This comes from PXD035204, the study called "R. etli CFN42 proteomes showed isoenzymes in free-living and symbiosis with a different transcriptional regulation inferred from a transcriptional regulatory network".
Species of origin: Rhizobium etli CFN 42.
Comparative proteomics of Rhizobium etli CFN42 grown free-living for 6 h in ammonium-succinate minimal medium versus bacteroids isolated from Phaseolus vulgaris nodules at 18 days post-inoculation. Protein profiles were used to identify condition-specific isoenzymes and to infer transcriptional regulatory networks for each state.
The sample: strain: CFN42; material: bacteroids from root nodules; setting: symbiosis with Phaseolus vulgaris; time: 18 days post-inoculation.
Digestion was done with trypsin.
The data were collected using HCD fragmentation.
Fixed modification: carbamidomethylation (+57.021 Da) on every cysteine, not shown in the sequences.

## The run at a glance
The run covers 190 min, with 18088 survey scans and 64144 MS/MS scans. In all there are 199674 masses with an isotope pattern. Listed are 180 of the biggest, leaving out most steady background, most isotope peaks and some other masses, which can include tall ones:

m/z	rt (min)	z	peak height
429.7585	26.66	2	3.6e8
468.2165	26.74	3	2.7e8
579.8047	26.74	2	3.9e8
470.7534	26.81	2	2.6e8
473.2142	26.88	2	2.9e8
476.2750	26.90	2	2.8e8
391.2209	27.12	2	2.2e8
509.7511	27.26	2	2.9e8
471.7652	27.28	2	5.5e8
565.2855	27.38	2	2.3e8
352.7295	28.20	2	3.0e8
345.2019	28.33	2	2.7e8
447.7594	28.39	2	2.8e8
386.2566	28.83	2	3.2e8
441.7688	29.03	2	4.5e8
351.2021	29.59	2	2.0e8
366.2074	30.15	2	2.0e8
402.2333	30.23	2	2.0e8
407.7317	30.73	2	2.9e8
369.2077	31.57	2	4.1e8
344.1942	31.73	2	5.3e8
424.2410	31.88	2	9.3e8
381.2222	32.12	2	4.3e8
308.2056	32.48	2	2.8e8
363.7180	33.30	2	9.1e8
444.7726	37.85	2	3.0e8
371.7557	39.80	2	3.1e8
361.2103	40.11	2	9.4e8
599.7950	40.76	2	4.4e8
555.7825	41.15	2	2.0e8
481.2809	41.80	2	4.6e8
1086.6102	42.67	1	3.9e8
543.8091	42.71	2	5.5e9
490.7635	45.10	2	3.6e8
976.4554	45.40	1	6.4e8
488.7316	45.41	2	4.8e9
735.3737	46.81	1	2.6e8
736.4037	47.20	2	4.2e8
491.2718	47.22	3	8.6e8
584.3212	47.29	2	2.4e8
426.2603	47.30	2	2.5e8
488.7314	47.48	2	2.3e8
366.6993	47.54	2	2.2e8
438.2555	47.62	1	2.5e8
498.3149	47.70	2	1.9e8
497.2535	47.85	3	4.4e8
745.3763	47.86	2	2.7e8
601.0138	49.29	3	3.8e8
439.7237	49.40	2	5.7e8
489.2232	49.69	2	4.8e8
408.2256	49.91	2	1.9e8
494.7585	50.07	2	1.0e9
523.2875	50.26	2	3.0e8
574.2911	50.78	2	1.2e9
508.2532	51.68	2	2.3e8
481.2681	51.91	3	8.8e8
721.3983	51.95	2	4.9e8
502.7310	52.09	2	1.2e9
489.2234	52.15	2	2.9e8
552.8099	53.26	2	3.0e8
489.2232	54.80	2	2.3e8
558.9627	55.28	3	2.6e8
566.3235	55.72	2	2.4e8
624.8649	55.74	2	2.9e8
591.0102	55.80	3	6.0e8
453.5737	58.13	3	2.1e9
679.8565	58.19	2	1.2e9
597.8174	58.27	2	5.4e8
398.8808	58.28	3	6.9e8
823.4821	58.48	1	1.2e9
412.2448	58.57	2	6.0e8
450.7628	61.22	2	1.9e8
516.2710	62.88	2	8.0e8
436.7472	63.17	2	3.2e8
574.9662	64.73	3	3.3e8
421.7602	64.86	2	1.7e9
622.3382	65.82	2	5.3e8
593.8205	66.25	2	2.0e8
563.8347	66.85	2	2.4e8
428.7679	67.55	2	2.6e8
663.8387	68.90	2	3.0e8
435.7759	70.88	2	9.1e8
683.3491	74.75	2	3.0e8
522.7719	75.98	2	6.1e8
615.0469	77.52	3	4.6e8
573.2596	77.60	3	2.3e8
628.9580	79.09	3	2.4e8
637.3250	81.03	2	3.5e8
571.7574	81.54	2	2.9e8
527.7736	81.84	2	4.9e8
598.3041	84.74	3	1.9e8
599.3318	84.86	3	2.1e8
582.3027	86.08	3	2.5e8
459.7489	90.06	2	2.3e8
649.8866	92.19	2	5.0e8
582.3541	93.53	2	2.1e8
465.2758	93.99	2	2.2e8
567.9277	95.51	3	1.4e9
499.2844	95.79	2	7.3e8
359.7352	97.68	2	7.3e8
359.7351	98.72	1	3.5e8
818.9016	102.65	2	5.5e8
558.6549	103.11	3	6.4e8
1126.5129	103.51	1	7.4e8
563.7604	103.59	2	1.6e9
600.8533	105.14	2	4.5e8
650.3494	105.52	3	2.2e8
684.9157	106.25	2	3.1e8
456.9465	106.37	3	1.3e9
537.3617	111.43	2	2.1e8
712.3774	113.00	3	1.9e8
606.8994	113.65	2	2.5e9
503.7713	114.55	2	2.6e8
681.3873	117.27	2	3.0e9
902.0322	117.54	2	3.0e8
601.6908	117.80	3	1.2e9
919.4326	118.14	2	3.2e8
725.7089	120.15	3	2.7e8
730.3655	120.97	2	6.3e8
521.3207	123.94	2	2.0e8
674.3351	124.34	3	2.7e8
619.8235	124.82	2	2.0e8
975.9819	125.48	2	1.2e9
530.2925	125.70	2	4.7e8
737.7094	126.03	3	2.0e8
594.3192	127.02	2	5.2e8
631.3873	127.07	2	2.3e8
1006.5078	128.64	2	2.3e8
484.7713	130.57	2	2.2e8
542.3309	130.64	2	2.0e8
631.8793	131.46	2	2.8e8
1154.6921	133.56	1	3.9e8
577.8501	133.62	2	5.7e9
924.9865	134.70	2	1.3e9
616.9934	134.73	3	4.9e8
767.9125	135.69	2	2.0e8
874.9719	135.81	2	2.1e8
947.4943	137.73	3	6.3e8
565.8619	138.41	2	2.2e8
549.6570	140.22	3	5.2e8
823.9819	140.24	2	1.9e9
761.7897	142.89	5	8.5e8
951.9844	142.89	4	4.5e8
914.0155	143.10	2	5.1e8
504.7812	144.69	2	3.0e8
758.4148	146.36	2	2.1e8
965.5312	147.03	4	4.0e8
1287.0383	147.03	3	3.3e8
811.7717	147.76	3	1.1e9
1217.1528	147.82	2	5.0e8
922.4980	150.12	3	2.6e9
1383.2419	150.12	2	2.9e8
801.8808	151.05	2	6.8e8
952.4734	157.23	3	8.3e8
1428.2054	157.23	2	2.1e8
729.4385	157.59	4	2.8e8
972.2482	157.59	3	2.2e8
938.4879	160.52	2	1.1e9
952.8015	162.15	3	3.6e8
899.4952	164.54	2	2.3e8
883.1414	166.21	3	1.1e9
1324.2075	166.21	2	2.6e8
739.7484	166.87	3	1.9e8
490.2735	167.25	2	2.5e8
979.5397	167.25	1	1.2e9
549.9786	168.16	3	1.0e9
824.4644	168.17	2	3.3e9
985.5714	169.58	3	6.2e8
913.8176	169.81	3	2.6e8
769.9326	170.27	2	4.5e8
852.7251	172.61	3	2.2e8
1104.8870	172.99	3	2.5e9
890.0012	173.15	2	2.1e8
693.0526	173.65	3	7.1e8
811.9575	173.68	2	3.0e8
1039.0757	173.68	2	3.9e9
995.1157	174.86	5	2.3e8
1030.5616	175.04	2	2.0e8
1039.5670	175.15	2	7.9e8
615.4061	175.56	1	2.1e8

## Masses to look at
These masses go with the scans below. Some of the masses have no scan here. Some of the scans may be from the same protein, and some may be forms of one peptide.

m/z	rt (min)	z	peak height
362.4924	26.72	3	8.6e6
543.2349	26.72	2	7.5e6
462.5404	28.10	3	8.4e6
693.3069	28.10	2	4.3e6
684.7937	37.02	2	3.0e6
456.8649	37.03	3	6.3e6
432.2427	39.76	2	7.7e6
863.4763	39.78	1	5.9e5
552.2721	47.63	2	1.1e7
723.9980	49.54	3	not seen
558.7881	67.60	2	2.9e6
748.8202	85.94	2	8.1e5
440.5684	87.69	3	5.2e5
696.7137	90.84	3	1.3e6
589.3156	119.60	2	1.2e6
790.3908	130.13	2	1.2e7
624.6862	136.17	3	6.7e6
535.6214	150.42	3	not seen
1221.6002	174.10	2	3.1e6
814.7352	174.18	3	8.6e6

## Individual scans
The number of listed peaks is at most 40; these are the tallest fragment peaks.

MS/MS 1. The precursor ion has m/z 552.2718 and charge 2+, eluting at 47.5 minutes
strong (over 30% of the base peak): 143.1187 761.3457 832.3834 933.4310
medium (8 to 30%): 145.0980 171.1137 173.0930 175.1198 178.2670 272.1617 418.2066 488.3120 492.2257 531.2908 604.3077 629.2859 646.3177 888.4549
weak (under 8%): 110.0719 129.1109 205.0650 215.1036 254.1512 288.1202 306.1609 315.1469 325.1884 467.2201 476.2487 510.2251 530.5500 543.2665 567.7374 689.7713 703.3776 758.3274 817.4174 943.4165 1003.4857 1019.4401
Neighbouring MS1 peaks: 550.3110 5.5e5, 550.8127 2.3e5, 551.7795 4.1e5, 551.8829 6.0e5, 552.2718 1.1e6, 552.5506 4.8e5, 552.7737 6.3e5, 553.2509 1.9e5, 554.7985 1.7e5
Suggested sequence: AVTADDLQDR (confidence 99%)
Source protein: Phospho-2-dehydro-3-deoxyheptonate aldolase (aroF, Q2K7N1)
Identified fragments: 175.1198 y1; 418.2066 y3; 531.2908 y4; 646.3177 y5; 761.3457 y6; 832.3834 y7; 933.4310 y8; 467.2201 y8²⁺; 171.1137 b2; 272.1617 b3; 629.2859 y5-NH3; 315.1469 y5-NH3²⁺; 254.1512 b3-H2O; 325.1884 b4-H2O; 143.1187 a2; 543.2665 precursor-H2O²⁺; 145.0980 int. TA-CO; 173.0930 int. TA; 288.1202 int. TAD
Likely interfering peptide: VDANVQDVSR [z=2] - 215.1036 b2; 476.2487 y4; 604.3077 y5; 703.3776 y6; 817.4174 y7; 888.4549 y8; 1003.4857 y9

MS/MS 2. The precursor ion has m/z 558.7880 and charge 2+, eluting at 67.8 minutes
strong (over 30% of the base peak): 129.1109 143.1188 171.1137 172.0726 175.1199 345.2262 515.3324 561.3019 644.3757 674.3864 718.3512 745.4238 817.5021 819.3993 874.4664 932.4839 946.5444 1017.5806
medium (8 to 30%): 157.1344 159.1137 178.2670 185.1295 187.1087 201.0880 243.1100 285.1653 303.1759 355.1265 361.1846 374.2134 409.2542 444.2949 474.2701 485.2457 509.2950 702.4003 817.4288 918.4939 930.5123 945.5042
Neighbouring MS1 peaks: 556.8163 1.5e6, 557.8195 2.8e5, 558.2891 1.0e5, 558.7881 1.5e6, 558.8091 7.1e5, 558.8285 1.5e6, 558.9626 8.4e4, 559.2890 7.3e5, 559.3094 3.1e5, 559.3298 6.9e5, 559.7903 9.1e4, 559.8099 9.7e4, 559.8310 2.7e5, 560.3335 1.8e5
Suggested sequence: GNAEALSLADR (confidence 99%)
Source protein: Guanine deaminase (guaD, Q2K5J0)
Identified fragments: 175.1199 y1; 361.1846 y3; 474.2701 y4; 561.3019 y5; 674.3864 y6; 745.4238 y7; 874.4664 y8; 945.5042 y9; 172.0726 b2; 243.1100 b3; 355.1265 b4-NH3
Likely interfering peptide: AIITGGDSGIGR [z=2] - 185.1295 b2; 345.2262 y3; 718.3512 y8; 819.3993 y9; 932.4839 y10

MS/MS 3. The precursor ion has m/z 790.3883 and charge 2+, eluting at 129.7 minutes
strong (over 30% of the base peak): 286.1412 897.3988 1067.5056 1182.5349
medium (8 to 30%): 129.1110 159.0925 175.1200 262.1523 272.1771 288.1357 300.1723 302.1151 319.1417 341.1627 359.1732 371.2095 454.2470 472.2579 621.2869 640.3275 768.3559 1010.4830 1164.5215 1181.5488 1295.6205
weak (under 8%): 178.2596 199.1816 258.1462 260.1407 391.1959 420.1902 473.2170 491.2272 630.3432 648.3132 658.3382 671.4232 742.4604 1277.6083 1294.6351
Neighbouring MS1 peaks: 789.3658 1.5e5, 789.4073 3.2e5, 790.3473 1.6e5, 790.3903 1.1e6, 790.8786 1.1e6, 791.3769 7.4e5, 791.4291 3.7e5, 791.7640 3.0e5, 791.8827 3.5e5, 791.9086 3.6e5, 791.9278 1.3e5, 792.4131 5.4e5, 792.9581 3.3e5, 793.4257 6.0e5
Suggested sequence: GDIINGIEFTEESR (confidence 99%)
Source protein: Phospho-2-dehydro-3-deoxyheptonate aldolase (aroF, Q2K7N1)
Identified fragments: 175.1200 y1; 262.1523 y2; 391.1959 y3; 621.2869 y5; 768.3559 y6; 897.3988 y7; 1010.4830 y8; 1067.5056 y9; 1181.5488 y10; 1294.6351 y11; 286.1412 b3; 1164.5215 y10-NH3; 1277.6083 y11-NH3; 258.1462 a3

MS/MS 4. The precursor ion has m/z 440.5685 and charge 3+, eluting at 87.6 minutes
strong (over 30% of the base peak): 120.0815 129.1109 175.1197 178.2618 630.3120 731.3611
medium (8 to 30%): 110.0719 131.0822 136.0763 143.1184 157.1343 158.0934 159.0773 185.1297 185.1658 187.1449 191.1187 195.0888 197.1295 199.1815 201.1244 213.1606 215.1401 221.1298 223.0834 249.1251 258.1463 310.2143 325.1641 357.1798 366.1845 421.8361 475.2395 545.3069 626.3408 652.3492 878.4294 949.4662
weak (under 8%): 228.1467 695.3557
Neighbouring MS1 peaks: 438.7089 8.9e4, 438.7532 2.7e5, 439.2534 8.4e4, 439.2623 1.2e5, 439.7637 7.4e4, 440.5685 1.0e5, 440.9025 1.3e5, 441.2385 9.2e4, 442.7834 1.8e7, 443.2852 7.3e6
Suggested sequence: SAVIAFTGGFHGR (confidence 99%)
Source protein: 4-aminobutyrate aminotransferase protein (gabT, Q2KE17)
Identified fragments: 175.1197 y1; 630.3120 y6; 731.3611 y7; 366.1845 y7²⁺; 878.4294 y8; 949.4662 y9; 475.2395 y9²⁺; 159.0773 b2; 258.1463 b3; 158.0934 y1-NH3; 357.1798 y7-H2O²⁺; 131.0822 a2; 157.1343 int. IA-CO; 185.1297 int. IA; 185.1658 int. VI-CO; 195.0888 int. HG; 213.1606 int. VI; 221.1298 int. FT-CO; 249.1251 int. FT; 110.0719 imm H; 120.0815 imm F

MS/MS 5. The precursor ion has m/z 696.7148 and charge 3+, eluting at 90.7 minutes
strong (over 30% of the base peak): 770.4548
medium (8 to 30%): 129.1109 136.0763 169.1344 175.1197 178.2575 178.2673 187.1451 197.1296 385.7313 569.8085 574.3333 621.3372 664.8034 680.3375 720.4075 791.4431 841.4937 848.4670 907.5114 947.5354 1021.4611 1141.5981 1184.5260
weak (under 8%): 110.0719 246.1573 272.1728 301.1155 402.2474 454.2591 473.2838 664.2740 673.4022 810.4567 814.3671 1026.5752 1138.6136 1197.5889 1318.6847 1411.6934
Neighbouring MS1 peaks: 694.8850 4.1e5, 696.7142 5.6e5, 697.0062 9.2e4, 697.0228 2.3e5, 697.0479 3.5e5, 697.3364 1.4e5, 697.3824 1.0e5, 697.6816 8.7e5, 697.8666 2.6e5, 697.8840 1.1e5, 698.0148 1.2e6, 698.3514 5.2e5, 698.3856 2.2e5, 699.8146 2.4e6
Suggested sequence: IVHEAAVAGVDGQAPVTAAVGR (confidence 99%)
Source protein: Dihydrodipicolinate synthase protein (dapAf2, Q2JZ58)
Identified fragments: 175.1197 y1; 402.2474 y4; 473.2838 y5; 574.3333 y6; 673.4022 y7; 770.4548 y8; 385.7313 y8²⁺; 841.4937 y9; 1026.5752 y11; 1141.5981 y12; 621.3372 b6; 720.4075 b7; 791.4431 b8; 848.4670 b9; 947.5354 b10; 1318.6847 b14; 169.1344 int. PV-CO; 197.1296 int. PV; 301.1155 int. DGQ; 110.0719 imm H

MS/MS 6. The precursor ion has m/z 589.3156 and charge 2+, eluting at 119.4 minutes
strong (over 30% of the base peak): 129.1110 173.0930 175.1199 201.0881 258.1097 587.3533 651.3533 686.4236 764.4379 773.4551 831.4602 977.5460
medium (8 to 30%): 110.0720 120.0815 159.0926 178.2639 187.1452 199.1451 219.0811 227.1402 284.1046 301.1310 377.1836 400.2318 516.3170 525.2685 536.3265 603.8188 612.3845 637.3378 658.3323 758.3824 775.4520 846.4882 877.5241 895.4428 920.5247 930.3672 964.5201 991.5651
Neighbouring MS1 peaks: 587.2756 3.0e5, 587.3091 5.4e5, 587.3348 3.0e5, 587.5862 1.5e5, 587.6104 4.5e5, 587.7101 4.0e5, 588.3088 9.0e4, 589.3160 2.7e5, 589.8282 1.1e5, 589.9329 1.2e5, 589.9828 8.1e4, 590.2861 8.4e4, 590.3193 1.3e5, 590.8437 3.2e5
Suggested sequence: AEGFSVAEIVR (confidence 99%)
Source protein: Dihydrodipicolinate synthase protein (dapAf2, Q2JZ58)
Identified fragments: 175.1199 y1; 516.3170 y4; 587.3533 y5; 686.4236 y6; 773.4551 y7; 920.5247 y8; 977.5460 y9; 201.0881 b2; 258.1097 b3; 173.0930 a2; 120.0815 imm F

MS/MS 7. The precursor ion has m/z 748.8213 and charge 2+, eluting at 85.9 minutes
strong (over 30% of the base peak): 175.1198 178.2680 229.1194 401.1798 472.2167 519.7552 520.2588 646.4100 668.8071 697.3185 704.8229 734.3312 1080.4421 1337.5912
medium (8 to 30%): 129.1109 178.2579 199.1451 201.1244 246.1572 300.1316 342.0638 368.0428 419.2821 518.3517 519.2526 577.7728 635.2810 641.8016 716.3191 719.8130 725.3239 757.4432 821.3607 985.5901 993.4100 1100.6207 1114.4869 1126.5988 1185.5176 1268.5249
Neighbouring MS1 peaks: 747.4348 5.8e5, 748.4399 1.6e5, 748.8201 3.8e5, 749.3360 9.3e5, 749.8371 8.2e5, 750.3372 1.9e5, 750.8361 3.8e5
Suggested sequence: IDSTSGDWYATSGH (confidence 99%)
Source protein: Phospho-2-dehydro-3-deoxyheptonate aldolase (aroF, Q2K7N1)
Identified fragments: 300.1316 y3; 401.1798 y4; 472.2167 y5; 635.2810 y6; 821.3607 y7; 993.4100 y9; 1080.4421 y10; 1268.5249 y12; 229.1194 b2; 201.1244 a2

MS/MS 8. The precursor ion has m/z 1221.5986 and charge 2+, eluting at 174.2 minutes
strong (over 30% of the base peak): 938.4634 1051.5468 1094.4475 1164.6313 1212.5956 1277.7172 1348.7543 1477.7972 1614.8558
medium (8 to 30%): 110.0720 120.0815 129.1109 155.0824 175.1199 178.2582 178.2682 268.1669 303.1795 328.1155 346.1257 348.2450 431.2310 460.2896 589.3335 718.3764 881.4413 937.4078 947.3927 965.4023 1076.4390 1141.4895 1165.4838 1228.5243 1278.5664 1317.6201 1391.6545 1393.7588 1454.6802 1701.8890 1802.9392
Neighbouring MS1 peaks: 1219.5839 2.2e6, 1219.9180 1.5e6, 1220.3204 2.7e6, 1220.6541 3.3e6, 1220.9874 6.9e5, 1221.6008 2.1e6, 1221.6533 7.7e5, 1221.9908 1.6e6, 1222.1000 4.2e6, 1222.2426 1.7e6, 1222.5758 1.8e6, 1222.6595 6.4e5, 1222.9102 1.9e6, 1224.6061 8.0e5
Suggested sequence: ETDFFTSHEALLLGYEEALTR (confidence 99%)
Source protein: Phospho-2-dehydro-3-deoxyheptonate aldolase (aroF, Q2K7N1)
Identified fragments: 175.1199 y1; 460.2896 y4; 589.3335 y5; 718.3764 y6; 881.4413 y7; 938.4634 y8; 1051.5468 y9; 1164.6313 y10; 1277.7172 y11; 1348.7543 y12; 1477.7972 y13; 1614.8558 y14; 1701.8890 y15; 1802.9392 y16; 346.1257 b3; 965.4023 b8; 1094.4475 b9; 1165.4838 b10; 1278.5664 b11; 1391.6545 b12; 328.1155 b3-H2O; 947.3927 b8-H2O; 1076.4390 b9-H2O; 937.4078 a8; 1212.5956 precursor-H2O²⁺; 110.0720 imm H; 120.0815 imm F

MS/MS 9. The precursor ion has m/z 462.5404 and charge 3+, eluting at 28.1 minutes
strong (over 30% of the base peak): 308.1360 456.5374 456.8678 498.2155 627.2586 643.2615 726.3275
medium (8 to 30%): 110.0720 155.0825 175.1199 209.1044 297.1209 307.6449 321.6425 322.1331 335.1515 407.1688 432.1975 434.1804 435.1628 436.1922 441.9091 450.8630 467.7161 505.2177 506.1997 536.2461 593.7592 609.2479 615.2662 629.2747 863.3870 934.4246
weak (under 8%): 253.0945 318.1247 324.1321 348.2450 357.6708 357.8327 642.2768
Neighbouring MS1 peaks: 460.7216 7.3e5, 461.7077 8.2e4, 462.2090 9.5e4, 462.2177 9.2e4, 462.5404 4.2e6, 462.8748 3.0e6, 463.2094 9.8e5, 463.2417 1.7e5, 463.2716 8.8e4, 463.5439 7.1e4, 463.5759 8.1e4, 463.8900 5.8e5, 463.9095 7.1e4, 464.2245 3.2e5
Suggested sequence: QADHAHVEYCR (confidence 99%)
Source protein: Phospho-2-dehydro-3-deoxyheptonate aldolase (aroF, Q2K7N1)
Identified fragments: 175.1199 y1; 335.1515 y2; 498.2155 y3; 627.2586 y4; 726.3275 y5; 863.3870 y6; 432.1975 y6²⁺; 934.4246 y7; 467.7161 y7²⁺; 536.2461 y8²⁺; 357.8327 y8³⁺; 593.7592 y9²⁺; 629.2747 y10²⁺; 318.1247 y2-NH3; 609.2479 y4-H2O; 297.1209 b3-H2O; 434.1804 b4-H2O; 435.1628 b4-NH3; 505.2177 b5-H2O; 506.1997 b5-NH3; 642.2768 b6-H2O; 643.2615 b6-NH3; 321.6425 b6-H2O²⁺; 322.1331 b6-NH3²⁺; 436.1922 b8-NH3²⁺; 456.5374 precursor-H2O³⁺; 456.8678 precursor-NH3³⁺; 209.1044 int. HA; 253.0945 int. DH; 324.1321 int. ADH; 110.0720 imm H

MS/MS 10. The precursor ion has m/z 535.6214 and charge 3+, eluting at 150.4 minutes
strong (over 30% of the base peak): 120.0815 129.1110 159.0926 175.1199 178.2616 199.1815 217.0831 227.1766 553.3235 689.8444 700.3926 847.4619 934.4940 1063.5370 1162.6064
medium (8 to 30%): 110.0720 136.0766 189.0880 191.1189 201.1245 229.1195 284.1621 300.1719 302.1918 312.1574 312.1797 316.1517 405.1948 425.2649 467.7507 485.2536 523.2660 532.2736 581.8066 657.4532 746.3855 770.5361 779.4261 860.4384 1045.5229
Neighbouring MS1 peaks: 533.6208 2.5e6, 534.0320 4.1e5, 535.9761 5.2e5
Suggested sequence: ILSEVESFFQIHR (confidence 99%)
Source protein: Phospho-2-dehydro-3-deoxyheptonate aldolase (aroF, Q2K7N1)
Identified fragments: 175.1199 y1; 312.1797 y2; 425.2649 y3; 553.3235 y4; 700.3926 y5; 847.4619 y6; 934.4940 y7; 467.7507 y7²⁺; 1063.5370 y8; 532.2736 y8²⁺; 1162.6064 y9; 581.8066 y9²⁺; 689.8444 y11²⁺; 746.3855 y12²⁺; 227.1766 b2; 1045.5229 y8-H2O; 523.2660 y8-H2O²⁺; 199.1815 a2; 189.0880 int. SE-CO; 201.1245 int. LS; 217.0831 int. SE; 229.1195 int. EV; 316.1517 int. SEV; 110.0720 imm H; 120.0815 imm F

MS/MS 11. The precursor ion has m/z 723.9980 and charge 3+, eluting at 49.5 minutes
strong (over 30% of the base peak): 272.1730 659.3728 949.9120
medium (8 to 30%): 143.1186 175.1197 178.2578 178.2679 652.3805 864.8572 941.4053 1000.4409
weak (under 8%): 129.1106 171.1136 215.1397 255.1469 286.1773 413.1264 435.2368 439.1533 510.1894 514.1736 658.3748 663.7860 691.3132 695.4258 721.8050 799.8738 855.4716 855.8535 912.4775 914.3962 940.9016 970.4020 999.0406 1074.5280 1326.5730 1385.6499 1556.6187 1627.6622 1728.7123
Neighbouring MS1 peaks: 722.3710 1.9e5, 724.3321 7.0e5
Compared with scan 1, this peptide measures about 1066.44 Da heavier. Shared peaks include that scan's b2 and y1. Moved by the same mass, divided by the ion's charge: that scan's y8²⁺ to 1000.4409 (y16²⁺ here).
Suggested sequence: AVTADDLQDRYHTHCDPR (confidence 90%)
Source protein: Phospho-2-dehydro-3-deoxyheptonate aldolase (aroF, Q2K7N1)
Identified fragments: 175.1197 y1; 272.1730 y2; 914.3962 y14²⁺; 1000.4409 y16²⁺; 171.1136 b2; 1385.6499 b12; 949.9120 b16²⁺; 255.1469 y2-NH3; 940.9016 b16-H2O²⁺; 941.4053 b16-NH3²⁺; 143.1186 a2; 413.1264 int. HCD; 514.1736 int. THCD

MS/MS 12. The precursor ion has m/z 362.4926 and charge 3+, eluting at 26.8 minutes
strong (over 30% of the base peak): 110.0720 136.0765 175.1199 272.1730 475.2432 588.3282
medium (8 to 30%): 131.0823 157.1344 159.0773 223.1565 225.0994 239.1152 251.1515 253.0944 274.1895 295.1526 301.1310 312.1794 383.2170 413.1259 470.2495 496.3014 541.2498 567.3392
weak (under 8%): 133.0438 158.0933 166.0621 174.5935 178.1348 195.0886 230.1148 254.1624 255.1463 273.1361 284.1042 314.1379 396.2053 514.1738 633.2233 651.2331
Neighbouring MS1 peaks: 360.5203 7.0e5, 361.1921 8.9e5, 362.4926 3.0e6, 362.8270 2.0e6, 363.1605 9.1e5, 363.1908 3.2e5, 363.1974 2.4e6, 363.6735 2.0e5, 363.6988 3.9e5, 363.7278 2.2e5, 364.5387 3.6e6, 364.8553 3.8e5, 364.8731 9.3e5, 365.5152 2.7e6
Compared with scan 11, the neutral mass is about 1084.52 Da lighter. Recurring here: scan 11's y1 and y2. Moved by the same mass: that scan's b12 to 301.1310 (b2 here).
Suggested sequence: YHTHCDPR (confidence 90%)
Source protein: Phospho-2-dehydro-3-deoxyheptonate aldolase (aroF, Q2K7N1)
Identified fragments: 175.1199 y1; 272.1730 y2; 301.1310 b2; 158.0933 y1-NH3; 254.1624 y2-H2O; 255.1463 y2-NH3; 273.1361 a2; 239.1152 int. HT; 413.1259 int. HCD; 514.1738 int. THCD; 110.0720 imm H; 133.0438 imm C(cam); 136.0765 imm Y

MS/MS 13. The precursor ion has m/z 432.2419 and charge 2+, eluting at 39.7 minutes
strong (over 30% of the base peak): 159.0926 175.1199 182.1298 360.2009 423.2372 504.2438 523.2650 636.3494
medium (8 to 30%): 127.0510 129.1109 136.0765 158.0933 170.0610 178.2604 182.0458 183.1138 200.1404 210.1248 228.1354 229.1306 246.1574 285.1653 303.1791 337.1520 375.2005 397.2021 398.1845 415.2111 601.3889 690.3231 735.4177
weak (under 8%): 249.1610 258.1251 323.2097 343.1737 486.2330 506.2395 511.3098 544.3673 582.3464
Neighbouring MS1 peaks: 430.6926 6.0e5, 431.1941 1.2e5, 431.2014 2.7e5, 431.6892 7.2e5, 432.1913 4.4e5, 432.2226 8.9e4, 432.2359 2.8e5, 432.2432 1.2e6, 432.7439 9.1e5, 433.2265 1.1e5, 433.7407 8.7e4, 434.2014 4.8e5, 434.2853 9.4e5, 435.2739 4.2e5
Suggested sequence: QVLYGQR (confidence 90%)
Identified fragments: 175.1199 y1; 303.1791 y2; 360.2009 y3; 523.2650 y4; 636.3494 y5; 735.4177 y6; 228.1354 b2; 158.0933 y1-NH3; 343.1737 y3-NH3; 506.2395 y4-NH3; 210.1248 b2-H2O; 323.2097 b3-H2O; 200.1404 a2; 423.2372 precursor-H2O²⁺; 136.0765 imm Y

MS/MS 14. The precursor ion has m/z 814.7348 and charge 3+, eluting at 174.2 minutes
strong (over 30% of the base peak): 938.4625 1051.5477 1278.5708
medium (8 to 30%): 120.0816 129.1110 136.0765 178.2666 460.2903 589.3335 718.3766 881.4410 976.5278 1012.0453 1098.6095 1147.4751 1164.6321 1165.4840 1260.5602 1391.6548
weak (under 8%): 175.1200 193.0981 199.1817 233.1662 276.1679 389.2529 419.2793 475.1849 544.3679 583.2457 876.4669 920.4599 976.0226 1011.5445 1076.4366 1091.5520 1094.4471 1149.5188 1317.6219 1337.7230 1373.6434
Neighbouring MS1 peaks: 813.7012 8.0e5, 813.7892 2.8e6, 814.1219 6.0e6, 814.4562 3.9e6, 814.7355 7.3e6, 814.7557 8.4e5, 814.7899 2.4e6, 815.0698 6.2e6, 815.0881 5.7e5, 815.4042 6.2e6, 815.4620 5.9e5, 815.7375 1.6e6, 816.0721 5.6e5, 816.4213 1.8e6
Same neutral mass as scan 8, in a different charge state and at about the same time. Shared peaks include scan 8's y1, y4, y5, y6, y7, y8, y9 and y10.
Suggested sequence: ETDFFTSHEALLLGYEEALTR (confidence 99%)
Source protein: Phospho-2-dehydro-3-deoxyheptonate aldolase (aroF, Q2K7N1)
Identified fragments: 175.1200 y1; 276.1679 y2; 389.2529 y3; 460.2903 y4; 589.3335 y5; 718.3766 y6; 881.4410 y7; 938.4625 y8; 1051.5477 y9; 1164.6321 y10; 1094.4471 b9; 1165.4840 b10; 583.2457 b10²⁺; 1278.5708 b11; 1391.6548 b12; 920.4599 y8-H2O; 475.1849 b4-H2O; 1076.4366 b9-H2O; 1147.4751 b10-H2O; 1260.5602 b11-H2O; 1373.6434 b12-H2O; 120.0816 imm F; 136.0765 imm Y

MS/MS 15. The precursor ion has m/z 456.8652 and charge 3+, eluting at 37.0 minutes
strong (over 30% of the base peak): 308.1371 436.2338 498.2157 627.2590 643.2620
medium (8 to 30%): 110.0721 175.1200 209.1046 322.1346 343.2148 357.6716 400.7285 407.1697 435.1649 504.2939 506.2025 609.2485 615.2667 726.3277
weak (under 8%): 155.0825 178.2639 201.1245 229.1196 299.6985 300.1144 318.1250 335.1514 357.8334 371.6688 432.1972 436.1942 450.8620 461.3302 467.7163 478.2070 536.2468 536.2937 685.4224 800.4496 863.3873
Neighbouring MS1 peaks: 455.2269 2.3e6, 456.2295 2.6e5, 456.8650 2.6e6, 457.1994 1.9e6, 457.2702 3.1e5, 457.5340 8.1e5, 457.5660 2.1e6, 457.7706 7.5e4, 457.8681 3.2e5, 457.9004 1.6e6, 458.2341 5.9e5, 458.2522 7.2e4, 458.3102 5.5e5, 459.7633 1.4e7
Relative to scan 9, the neutral mass is about 17.03 Da lighter. The peaks in common include scan 9's y3, y4, y5, y6, y6²⁺, y7²⁺, y8²⁺ and y8³⁺.
Suggested sequence: (-17.03)-QADHAHVEYCR (confidence 99%)
Source protein: Phospho-2-dehydro-3-deoxyheptonate aldolase (aroF, Q2K7N1)
Identified fragments: 175.1200 y1; 335.1514 y2; 498.2157 y3; 627.2590 y4; 726.3277 y5; 863.3873 y6; 432.1972 y6²⁺; 467.7163 y7²⁺; 536.2468 y8²⁺; 357.8334 y8³⁺; 435.1649 b4; 506.2025 b5; 643.2620 b6; 322.1346 b6²⁺; 371.6688 b7²⁺; 436.1942 b8²⁺; 318.1250 y2-NH3; 609.2485 y4-H2O; 155.0825 a2; 407.1697 a4; 478.2070 a5; 615.2667 a6; 450.8620 precursor-H2O³⁺; 201.1245 int. VE-CO; 209.1046 int. HA; 229.1196 int. VE; 110.0721 imm H

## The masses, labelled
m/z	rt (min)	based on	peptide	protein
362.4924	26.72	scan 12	YHTHCDPR	aroF
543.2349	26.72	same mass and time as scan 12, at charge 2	YHTHCDPR	aroF
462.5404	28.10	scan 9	QADHAHVEYCR	aroF
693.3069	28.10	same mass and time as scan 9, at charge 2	QADHAHVEYCR	aroF
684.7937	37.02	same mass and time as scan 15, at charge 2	(-17.03)-QADHAHVEYCR	aroF
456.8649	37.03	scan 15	(-17.03)-QADHAHVEYCR	aroF
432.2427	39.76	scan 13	QVLYGQR	-
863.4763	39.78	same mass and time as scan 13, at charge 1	QVLYGQR	-
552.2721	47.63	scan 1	AVTADDLQDR	aroF
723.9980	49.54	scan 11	AVTADDLQDRYHTHCDPR	aroF
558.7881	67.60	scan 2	GNAEALSLADR	guaD
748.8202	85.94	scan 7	IDSTSGDWYATSGH	aroF
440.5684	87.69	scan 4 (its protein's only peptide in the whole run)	SAVIAFTGGFHGR	gabT (rests on one peptide)
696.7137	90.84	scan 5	IVHEAAVAGVDGQAPVTAAVGR	dapAf2
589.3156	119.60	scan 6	AEGFSVAEIVR	dapAf2
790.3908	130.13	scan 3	GDIINGIEFTEESR	aroF
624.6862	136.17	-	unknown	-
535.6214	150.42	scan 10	ILSEVESFFQIHR	aroF
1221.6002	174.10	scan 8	ETDFFTSHEALLLGYEEALTR	aroF
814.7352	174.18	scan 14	ETDFFTSHEALLLGYEEALTR	aroF

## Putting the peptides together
- Scans 1, 3, 7, 8, 9, 10, 11, 12, 14 and 15: 8 peptides of Phospho-2-dehydro-3-deoxyheptonate aldolase (aroF, Q2K7N1). These scans cover residues 134-147, 228-262, 272-282, 371-383 and 410-427 of its 457 residues.
- Scans 5 and 6: 2 peptides of Dihydrodipicolinate synthase protein (dapAf2, Q2JZ58). These scans cover residues 66-87 and 143-153 of its 316 residues.